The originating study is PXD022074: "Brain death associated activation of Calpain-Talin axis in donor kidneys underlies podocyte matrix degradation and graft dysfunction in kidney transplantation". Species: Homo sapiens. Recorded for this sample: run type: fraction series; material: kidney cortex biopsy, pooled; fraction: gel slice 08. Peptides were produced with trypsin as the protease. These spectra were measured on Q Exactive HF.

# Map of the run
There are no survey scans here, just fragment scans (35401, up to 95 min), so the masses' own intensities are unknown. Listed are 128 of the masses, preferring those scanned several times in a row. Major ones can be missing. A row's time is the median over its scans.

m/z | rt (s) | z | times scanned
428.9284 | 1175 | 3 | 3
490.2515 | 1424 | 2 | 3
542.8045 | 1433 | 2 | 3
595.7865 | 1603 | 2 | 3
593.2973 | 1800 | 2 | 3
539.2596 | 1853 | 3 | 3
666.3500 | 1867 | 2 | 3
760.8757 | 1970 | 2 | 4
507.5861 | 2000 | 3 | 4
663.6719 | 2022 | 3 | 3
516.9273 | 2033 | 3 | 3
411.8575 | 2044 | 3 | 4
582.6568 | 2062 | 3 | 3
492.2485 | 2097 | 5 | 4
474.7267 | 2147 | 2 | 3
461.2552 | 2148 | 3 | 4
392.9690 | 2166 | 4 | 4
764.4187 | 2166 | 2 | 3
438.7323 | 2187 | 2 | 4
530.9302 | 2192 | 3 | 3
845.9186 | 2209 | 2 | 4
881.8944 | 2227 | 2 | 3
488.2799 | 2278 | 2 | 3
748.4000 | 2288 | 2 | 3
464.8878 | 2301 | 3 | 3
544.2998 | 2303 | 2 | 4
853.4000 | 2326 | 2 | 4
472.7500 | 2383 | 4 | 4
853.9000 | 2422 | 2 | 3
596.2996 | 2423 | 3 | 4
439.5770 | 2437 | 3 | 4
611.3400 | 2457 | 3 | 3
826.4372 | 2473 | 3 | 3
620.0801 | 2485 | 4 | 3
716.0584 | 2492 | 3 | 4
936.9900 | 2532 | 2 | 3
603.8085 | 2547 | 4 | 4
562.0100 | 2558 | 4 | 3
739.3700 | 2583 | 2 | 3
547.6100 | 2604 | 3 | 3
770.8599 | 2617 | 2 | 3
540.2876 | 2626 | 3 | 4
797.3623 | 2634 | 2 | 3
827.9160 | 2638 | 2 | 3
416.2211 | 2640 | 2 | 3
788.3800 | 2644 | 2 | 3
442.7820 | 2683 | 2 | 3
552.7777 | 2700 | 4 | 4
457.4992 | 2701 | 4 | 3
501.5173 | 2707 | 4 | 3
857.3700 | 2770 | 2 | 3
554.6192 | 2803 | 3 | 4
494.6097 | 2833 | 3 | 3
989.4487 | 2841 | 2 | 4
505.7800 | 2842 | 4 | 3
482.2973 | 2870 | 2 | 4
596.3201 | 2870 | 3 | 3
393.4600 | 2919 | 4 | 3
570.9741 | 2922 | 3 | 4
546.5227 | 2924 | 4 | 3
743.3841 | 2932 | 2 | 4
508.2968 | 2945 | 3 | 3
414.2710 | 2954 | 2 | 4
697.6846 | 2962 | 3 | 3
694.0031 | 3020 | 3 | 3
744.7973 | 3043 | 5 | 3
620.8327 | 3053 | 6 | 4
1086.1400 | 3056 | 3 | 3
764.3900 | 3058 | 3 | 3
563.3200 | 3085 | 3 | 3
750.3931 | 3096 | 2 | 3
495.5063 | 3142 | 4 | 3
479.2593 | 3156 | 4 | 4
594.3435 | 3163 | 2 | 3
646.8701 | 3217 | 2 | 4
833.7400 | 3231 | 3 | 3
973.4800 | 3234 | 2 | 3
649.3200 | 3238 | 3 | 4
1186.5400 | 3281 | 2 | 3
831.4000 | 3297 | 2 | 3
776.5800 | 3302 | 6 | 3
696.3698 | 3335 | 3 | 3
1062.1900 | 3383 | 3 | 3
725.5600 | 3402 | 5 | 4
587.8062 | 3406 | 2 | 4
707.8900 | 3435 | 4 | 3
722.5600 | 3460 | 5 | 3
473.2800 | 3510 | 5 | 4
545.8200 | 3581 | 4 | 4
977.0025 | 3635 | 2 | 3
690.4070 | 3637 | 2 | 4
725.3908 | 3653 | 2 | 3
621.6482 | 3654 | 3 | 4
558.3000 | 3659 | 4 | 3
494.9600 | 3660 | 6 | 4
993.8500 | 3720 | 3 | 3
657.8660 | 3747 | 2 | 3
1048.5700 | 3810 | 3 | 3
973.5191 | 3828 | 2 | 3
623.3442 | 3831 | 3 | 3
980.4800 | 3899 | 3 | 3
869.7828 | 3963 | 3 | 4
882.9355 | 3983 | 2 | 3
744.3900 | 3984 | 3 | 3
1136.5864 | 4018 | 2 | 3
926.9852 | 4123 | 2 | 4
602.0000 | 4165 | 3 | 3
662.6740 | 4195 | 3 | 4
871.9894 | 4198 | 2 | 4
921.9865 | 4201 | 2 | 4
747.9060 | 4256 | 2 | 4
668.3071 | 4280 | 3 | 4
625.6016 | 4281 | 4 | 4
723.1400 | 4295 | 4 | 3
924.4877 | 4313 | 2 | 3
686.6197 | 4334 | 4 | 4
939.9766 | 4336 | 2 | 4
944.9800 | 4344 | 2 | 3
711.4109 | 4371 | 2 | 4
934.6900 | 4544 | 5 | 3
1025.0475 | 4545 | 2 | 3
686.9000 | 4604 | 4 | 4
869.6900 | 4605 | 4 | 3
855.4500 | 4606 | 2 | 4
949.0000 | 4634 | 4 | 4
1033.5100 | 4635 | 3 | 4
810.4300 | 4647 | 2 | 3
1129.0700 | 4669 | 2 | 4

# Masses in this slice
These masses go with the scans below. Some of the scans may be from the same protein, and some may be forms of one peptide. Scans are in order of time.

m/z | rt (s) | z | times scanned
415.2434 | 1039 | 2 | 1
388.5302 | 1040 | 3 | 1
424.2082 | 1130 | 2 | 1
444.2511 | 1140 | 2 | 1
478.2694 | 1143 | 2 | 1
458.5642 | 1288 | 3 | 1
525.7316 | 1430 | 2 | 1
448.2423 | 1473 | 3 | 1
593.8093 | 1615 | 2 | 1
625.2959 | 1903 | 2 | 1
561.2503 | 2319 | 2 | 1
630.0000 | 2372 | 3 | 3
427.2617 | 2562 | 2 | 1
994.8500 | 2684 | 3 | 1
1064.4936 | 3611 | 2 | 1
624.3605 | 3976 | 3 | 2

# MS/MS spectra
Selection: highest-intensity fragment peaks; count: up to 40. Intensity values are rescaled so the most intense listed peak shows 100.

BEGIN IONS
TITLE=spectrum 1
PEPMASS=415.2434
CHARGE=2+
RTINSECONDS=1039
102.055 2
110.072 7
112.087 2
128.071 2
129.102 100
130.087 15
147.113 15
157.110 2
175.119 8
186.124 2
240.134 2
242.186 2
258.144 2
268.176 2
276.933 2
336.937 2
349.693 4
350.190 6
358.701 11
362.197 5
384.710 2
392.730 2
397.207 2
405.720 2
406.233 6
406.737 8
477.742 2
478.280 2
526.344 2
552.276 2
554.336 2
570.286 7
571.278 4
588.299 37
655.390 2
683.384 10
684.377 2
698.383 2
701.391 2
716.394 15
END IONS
Call: KLGAPSEK - 0.95
From: Oviduct-specific glycoprotein (OVGP1, Q12889)
What each peak is: 102.055 is immonium E, 129.102 is y1-H2O, 130.087 is y1-NH3, 147.113 is y1, 242.186 is b2, 258.144 is y2-H2O, 406.233 is prec-H2O 2+, 406.737 is prec-NH3 2+, 554.336 is b6, 570.286 is y6-H2O, 571.278 is y6-NH3, 588.299 is y6, 683.384 is b7, 701.391 is y7

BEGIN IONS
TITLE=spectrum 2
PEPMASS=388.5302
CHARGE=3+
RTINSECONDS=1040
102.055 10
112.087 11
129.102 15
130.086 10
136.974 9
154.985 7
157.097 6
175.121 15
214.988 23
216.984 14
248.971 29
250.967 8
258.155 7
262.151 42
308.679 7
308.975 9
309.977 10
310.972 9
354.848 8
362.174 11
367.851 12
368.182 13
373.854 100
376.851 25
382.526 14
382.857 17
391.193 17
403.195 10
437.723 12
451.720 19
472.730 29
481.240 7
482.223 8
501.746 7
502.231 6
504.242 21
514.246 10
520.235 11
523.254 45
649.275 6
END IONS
Call: TTRREEESR - 0.99
From: Ensconsin (MAP7, Q14244)
What each peak is: 102.055 is immonium E, 112.087 is immonium R-NH3, 175.121 is y1, 258.155 is b4 2+, 262.151 is y2, 354.848 is y8 3+, 382.526 is prec-H2O 3+, 382.857 is prec-NH3 3+, 391.193 is y3, 403.195 is y6 2+, 451.720 is b7 2+, 472.730 is y7-NH3 2+, 481.240 is y7 2+, 502.231 is y4-H2O, 520.235 is y4, 523.254 is y8-NH3 2+, 649.275 is y5

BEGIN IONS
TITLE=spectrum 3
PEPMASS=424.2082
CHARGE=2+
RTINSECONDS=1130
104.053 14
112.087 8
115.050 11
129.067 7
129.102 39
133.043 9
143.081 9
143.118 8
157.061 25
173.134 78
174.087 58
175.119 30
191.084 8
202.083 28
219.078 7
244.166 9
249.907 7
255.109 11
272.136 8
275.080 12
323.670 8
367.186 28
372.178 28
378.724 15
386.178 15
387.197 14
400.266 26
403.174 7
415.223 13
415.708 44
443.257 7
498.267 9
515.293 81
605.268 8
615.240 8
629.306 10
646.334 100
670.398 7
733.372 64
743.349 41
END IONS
Call: NSMDRPK - 0.99
From: Ensconsin (MAP7, Q14244)
What each peak is: 104.053 is immonium M, 112.087 is immonium R-NH3, 129.102 is y1-H2O, 174.087 is a2, 191.084 is internal SM-CO, 202.083 is b2, 219.078 is internal SM, 244.166 is y2, 272.136 is internal DR, 323.670 is y5 2+, 367.186 is y6 2+, 400.266 is y3, 403.174 is internal MDR, 498.267 is y4-NH3, 515.293 is y4, 629.306 is y5-NH3, 646.334 is y5, 733.372 is y6

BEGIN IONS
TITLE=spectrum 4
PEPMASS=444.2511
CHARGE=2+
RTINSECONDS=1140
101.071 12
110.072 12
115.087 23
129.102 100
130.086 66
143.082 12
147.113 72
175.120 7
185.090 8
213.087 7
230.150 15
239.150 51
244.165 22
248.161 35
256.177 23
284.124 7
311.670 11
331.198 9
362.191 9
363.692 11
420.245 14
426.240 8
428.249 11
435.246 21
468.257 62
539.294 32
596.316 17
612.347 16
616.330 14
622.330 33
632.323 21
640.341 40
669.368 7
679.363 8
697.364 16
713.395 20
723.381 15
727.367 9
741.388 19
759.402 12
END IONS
Call: VRPDATTK - 0.99
From: Nucleolar transcription factor 1 (UBTF, P17480)
What each peak is: 129.102 is y1-H2O, 130.086 is y1-NH3, 147.113 is y1, 213.087 is internal PD, 230.150 is y2-H2O, 239.150 is b2-NH3, 248.161 is y2, 256.177 is b2, 284.124 is internal PDA, 311.670 is b6-H2O 2+, 331.198 is y3-H2O, 362.191 is b7-H2O 2+, 420.245 is y4, 435.246 is prec-H2O 2+, 468.257 is b4, 539.294 is b5, 612.347 is a6, 622.330 is b6-H2O, 632.323 is y6, 640.341 is b6, 713.395 is a7, 723.381 is b7-H2O, 741.388 is b7

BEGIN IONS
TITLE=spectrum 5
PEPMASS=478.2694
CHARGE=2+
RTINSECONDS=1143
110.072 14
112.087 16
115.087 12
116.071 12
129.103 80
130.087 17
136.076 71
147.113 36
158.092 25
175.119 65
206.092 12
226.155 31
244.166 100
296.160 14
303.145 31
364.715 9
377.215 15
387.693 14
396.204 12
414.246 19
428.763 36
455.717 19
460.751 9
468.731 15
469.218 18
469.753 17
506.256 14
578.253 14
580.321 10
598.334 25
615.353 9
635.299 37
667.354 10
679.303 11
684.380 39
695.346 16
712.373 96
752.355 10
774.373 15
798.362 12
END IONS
Call: RAVSPSNPK - 0.99
From: Ensconsin (MAP7, Q14244)
What each peak is: 112.087 is immonium R-NH3, 129.103 is y1-H2O, 130.087 is y1-NH3, 147.113 is y1, 226.155 is y2-H2O, 244.166 is y2, 414.246 is b4, 469.753 is prec-NH3 2+, 580.321 is b6-H2O, 598.334 is b6, 684.380 is a7, 695.346 is b7-NH3, 712.373 is b7

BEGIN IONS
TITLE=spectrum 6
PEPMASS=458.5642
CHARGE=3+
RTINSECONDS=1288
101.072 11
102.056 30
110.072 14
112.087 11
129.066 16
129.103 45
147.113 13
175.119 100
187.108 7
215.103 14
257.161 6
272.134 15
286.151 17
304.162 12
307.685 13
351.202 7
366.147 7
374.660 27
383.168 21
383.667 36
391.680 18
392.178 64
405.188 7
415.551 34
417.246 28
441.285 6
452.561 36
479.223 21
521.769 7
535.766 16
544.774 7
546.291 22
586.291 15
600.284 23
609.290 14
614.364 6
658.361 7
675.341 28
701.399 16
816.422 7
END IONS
Call: ERREQEELER - 0.99
From: Ensconsin (MAP7, Q14244)
What each peak is: 101.072 is immonium Q, 102.056 is a1, 112.087 is immonium R-NH3, 175.119 is y1, 286.151 is b2, 304.162 is y2, 415.551 is y9 3+, 417.246 is y3, 452.561 is prec-H2O 3+, 479.223 is b7 2+, 535.766 is b8 2+, 544.774 is y8 2+, 546.291 is y4, 600.284 is b9 2+

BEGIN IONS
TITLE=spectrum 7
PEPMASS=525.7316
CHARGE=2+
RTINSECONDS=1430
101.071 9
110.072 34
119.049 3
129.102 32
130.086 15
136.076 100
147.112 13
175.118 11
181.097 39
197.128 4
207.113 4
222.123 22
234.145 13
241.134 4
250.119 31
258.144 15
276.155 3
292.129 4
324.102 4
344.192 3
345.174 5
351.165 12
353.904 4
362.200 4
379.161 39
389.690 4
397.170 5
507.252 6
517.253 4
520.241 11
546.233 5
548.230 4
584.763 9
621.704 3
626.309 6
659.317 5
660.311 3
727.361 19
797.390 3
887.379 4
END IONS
Call: YC(cam)TTYQSK - 0.99
From: Calcium-transporting ATPase type 2C member 1 (ATP2C1, P98194)
What each peak is: 101.071 is immonium Q, 129.102 is y1-H2O, 130.086 is y1-NH3, 136.076 is immonium Y, 147.112 is y1, 234.145 is y2, 324.102 is b2, 344.192 is y3-H2O, 345.174 is y3-NH3, 362.200 is y3, 379.161 is internal YQS, 507.252 is y4-H2O, 626.309 is y5, 727.361 is y6, 887.379 is y7

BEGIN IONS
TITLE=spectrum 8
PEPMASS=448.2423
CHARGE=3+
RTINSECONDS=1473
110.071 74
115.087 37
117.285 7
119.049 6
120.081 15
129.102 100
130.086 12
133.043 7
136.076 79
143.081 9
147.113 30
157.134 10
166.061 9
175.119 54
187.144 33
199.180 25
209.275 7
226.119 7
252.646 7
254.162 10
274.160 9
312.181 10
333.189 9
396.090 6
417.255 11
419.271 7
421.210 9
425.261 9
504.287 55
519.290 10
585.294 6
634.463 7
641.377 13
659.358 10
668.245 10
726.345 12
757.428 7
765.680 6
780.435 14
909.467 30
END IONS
Call: AAYKEYISNKR - 0.99
From: Nucleolar transcription factor 1 (UBTF, P17480)
What each peak is: 115.087 is a2, 136.076 is immonium Y, 143.081 is b2, 175.119 is y1, 252.646 is y4 2+, 417.255 is y3, 421.210 is internal YKE, 504.287 is y4, 519.290 is y8 2+, 726.345 is b6, 780.435 is y6, 909.467 is y7

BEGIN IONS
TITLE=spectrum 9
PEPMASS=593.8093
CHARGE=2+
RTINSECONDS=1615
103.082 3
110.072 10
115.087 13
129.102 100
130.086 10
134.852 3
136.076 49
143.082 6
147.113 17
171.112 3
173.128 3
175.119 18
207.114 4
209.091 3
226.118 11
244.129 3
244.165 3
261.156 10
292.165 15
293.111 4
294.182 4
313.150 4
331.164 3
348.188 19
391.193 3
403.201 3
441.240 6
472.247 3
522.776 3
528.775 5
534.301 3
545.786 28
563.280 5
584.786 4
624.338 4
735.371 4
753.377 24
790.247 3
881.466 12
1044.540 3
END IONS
Relative to scan 8, the neutral mass is about 156.10 Da lighter. The peaks in common include scan 8's b2. Moved by the same mass, divided by the ion's charge: scan 8's y3 to 261.156 (y2 here), y4 to 348.188 (y3 here), y6 to 624.338 (y5 here), y7 to 753.377 (y6 here), y8 2+ to 441.240 (y7 2+ here).
Call: AAYKEYISNK - 0.99
From: Nucleolar transcription factor 1 (UBTF, P17480)
What each peak is: 115.087 is a2, 129.102 is y1-H2O, 130.086 is y1-NH3, 136.076 is immonium Y, 143.082 is b2, 147.113 is y1, 244.129 is y2-NH3, 261.156 is y2, 292.165 is internal YK, 293.111 is internal EY, 331.164 is y3-NH3, 348.188 is y3, 441.240 is y7 2+, 522.776 is y8 2+, 563.280 is b5, 624.338 is y5, 735.371 is y6-H2O, 753.377 is y6, 881.466 is y7, 1044.540 is y8

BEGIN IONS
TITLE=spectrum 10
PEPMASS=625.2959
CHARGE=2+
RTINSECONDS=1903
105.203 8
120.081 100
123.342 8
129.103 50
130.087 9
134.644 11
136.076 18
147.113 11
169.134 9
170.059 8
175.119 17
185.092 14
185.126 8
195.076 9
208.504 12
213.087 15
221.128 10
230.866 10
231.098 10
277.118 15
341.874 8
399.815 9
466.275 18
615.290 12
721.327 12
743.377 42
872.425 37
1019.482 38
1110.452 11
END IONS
Call: ETFENYYRK - 0.99
From: Exocyst complex component 6B (EXOC6B, Q9Y2D4) (or a close relative)
What each peak is: 120.081 is immonium F, 129.103 is y1-H2O, 130.087 is y1-NH3, 136.076 is immonium Y, 147.113 is y1, 213.087 is b2-H2O, 231.098 is b2, 277.118 is internal FE, 466.275 is y3, 743.377 is y5, 872.425 is y6, 1019.482 is y7

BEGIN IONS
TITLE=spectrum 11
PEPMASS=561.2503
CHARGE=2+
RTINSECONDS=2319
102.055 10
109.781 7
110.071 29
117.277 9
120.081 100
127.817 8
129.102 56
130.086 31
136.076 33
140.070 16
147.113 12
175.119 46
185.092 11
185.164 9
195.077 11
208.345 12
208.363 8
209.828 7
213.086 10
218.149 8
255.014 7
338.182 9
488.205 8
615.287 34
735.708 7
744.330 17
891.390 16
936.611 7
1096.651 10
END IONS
Relative to scan 10, the neutral mass is about 128.09 Da lighter. Shifted by that mass: scan 10's y3 to 338.182 (y2 here), y5 to 615.287 (y4 here), y6 to 744.330 (y5 here), y7 to 891.390 (y6 here).
Call: ETFENYYR - 0.99
From: Exocyst complex component 6B (EXOC6B, Q9Y2D4) (or a close relative)
What each peak is: 102.055 is a1, 120.081 is immonium F, 136.076 is immonium Y, 175.119 is y1, 213.086 is b2-H2O, 338.182 is y2, 615.287 is y4, 744.330 is y5, 891.390 is y6

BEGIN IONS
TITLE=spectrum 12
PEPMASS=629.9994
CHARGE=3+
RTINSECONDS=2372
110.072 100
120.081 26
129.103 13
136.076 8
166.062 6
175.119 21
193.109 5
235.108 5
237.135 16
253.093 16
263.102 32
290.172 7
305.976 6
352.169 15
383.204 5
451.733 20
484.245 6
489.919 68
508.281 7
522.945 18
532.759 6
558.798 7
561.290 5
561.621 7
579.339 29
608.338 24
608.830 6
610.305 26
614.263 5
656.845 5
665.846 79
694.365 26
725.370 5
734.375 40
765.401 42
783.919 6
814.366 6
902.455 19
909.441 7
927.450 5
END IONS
Call: no peptide assigned

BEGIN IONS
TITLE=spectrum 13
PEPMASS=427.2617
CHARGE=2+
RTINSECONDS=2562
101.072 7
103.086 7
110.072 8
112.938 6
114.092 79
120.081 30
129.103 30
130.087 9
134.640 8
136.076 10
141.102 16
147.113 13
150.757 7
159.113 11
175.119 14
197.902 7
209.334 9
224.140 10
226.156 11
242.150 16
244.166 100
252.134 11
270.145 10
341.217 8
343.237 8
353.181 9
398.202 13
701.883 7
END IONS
Call: KVPSTPPK - 0.65
From: Isoform 12 of Titin (TTN, Q8WZ42-12), if the peptide is right
What each peak is: 129.103 is y1-H2O, 130.087 is y1-NH3, 147.113 is y1, 226.156 is y2-H2O, 244.166 is y2, 341.217 is y3

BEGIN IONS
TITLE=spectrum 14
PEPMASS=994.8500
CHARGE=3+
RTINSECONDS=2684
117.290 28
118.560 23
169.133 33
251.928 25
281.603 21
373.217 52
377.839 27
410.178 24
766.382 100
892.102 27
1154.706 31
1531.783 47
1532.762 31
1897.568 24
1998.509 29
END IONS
Call: KLISPAMAP(ox)GSAGGPVPGGNSSSSSSVVIPTR picked at isotope +1 - 0.35; KLISPAM(ox)APGSAGGPVPGGNSSSSSSVVIPTR picked at isotope +1 - 0.15
Localization is not certain.
From: TBC1 domain family member 5 (TBC1D5, Q92609), if the peptide is right
What each peak is (top candidate): 169.133 is b3-H2O 2+, 373.217 is y3, 766.382 is y16 2+, 1531.783 is y16

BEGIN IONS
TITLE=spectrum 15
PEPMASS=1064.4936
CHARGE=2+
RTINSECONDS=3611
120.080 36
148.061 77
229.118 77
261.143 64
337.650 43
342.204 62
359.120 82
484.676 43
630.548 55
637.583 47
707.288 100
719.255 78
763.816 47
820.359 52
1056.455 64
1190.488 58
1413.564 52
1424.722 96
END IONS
Call: not identified

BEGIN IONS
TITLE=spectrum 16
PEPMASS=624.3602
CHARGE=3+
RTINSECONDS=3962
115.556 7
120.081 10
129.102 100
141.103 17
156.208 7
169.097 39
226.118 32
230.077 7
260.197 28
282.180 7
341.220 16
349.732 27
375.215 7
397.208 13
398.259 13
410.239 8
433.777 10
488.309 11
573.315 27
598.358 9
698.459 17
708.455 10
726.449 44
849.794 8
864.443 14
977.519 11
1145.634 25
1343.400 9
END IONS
Call: no confident match

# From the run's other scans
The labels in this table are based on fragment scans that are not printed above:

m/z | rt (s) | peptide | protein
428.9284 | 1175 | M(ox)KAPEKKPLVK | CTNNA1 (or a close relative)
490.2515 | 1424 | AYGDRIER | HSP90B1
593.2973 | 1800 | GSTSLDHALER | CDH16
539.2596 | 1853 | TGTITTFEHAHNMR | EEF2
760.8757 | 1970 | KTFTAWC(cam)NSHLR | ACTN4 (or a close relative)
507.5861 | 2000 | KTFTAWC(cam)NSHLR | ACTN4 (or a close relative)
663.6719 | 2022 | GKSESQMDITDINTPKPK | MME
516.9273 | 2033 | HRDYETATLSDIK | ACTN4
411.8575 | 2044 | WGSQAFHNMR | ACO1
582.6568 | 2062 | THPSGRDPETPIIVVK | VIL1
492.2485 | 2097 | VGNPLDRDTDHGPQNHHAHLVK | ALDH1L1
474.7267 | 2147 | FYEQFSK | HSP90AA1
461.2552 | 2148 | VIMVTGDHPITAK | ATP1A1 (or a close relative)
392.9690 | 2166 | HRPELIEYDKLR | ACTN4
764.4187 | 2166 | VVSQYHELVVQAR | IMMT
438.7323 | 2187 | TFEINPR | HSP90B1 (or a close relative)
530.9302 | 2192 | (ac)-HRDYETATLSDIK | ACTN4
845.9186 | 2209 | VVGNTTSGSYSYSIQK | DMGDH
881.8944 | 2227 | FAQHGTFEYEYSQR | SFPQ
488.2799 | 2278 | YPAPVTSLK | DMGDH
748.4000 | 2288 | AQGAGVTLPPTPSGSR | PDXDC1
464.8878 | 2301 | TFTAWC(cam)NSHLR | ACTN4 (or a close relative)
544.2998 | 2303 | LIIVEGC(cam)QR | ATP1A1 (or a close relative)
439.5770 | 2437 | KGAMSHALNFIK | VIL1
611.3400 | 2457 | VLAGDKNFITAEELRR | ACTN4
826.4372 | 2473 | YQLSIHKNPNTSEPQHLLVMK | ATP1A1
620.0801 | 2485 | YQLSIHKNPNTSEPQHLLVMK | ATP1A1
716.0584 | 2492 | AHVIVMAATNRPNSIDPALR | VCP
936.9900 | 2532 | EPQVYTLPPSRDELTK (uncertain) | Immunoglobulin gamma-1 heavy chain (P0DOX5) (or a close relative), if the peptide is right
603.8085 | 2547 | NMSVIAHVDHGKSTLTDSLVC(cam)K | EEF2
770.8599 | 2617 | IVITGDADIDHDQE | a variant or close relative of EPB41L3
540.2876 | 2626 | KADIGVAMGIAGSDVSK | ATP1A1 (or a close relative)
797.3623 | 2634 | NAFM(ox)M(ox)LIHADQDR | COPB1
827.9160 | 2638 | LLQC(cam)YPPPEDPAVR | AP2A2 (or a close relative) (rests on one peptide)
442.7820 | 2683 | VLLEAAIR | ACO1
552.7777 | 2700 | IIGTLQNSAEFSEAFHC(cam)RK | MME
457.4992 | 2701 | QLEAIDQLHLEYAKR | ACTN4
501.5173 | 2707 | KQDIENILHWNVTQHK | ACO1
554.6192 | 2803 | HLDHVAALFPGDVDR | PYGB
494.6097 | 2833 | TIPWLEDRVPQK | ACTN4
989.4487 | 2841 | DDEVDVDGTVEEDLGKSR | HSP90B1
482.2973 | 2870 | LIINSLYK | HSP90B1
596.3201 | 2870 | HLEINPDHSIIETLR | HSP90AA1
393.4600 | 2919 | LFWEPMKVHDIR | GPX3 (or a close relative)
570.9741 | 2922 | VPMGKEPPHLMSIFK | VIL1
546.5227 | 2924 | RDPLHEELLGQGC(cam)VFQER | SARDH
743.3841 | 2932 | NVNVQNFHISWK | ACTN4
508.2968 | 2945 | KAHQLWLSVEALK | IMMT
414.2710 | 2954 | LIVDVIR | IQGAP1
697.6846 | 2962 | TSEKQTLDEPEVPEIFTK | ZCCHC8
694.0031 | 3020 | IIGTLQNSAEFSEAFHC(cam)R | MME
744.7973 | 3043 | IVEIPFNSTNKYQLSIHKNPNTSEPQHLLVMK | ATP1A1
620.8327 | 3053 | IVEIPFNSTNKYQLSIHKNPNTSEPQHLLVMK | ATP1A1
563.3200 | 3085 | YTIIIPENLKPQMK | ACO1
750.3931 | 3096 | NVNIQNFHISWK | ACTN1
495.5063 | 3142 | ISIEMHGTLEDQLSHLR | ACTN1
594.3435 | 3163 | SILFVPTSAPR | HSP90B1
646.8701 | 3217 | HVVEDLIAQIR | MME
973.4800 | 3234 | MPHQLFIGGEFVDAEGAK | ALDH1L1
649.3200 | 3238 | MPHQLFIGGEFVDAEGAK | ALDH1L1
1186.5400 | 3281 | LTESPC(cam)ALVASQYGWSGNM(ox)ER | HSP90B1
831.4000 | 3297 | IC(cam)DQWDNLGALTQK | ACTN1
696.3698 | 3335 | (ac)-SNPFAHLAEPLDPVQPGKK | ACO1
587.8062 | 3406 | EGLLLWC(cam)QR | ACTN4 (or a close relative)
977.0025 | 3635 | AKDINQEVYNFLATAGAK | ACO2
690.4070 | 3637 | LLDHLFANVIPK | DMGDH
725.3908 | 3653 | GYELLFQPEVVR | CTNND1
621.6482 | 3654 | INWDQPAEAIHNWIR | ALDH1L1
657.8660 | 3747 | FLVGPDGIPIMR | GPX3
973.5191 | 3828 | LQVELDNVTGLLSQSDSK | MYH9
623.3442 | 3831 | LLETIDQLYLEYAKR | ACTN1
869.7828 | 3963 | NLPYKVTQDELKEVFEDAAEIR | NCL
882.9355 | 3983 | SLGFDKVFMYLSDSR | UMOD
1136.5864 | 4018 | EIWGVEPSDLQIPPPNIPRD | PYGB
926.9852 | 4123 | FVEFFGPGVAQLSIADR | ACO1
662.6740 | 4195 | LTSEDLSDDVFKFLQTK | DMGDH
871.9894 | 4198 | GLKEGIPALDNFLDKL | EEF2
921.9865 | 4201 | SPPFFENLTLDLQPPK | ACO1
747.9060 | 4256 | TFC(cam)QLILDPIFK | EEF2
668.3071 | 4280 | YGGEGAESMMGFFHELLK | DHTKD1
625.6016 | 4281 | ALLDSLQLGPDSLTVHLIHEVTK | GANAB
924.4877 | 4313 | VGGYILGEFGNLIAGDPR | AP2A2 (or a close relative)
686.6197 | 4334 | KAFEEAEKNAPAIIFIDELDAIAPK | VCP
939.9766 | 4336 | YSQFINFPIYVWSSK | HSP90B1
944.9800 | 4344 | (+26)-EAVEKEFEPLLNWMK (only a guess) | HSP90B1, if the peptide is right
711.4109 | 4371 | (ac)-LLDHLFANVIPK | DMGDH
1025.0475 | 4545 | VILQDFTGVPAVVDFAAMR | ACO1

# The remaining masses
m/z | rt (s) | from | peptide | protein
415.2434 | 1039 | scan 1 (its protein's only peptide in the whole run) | KLGAPSEK | OVGP1 (rests on one peptide)
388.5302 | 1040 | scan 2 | TTRREEESR | MAP7
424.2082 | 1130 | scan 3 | NSMDRPK | MAP7
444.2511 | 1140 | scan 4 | VRPDATTK | UBTF
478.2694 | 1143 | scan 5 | RAVSPSNPK | MAP7
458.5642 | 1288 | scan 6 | ERREQEELER | MAP7
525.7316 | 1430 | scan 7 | YC(cam)TTYQSK | ATP2C1
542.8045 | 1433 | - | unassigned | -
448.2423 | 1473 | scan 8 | AAYKEYISNKR | UBTF
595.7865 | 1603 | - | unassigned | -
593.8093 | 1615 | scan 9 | AAYKEYISNK | UBTF
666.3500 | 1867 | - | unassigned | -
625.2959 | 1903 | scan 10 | ETFENYYRK | EXOC6B (or a close relative)
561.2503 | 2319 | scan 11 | ETFENYYR | EXOC6B (or a close relative)
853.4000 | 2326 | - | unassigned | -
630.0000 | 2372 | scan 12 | unassigned | -
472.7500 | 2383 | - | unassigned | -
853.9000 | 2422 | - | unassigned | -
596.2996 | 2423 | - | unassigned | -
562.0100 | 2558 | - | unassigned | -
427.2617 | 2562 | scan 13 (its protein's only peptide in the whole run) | KVPSTPPK (uncertain) | TTN, if the peptide is right (rests on one peptide)
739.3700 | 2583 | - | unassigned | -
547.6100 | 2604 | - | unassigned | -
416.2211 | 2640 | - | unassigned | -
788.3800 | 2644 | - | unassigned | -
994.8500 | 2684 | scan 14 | KLISPAMAP(ox)GSAGGPVPGGNSSSSSSVVIPTR picked at isotope +1 (only a guess) | TBC1D5, if the peptide is right
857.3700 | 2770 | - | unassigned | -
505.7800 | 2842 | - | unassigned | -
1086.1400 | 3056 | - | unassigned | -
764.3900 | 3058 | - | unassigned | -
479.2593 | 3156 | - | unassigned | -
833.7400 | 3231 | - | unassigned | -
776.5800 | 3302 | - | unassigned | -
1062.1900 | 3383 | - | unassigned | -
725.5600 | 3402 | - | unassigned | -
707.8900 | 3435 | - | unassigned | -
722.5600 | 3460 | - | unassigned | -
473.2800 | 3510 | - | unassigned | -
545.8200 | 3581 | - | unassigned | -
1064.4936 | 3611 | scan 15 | unassigned | -
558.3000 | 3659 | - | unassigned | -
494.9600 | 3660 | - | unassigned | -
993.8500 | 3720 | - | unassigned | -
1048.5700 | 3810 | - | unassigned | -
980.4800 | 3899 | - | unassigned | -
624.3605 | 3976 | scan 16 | unassigned | -
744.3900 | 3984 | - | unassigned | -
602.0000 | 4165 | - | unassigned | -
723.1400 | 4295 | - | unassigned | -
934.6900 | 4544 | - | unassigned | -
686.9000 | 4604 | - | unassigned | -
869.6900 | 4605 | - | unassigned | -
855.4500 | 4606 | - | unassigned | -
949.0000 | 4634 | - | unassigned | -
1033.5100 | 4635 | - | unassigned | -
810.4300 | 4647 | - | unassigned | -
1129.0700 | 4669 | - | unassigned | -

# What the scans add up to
- Scans 2, 3, 5 and 6: 4 peptides of Ensconsin (MAP7, Q14244). These scans cover residues 267-273, 312-320, 500-509 and 524-532 of its 749 residues.
- Scans 4, 8 and 9: 3 peptides of Nucleolar transcription factor 1 (UBTF, P17480). These scans cover residues 217-224 and 643-653 of its 764 residues.
- Scans 10 and 11: 2 peptides of Exocyst complex component 6B (EXOC6B, Q9Y2D4). These scans cover residues 309-317 of its 811 residues. Each could also come from a close relative.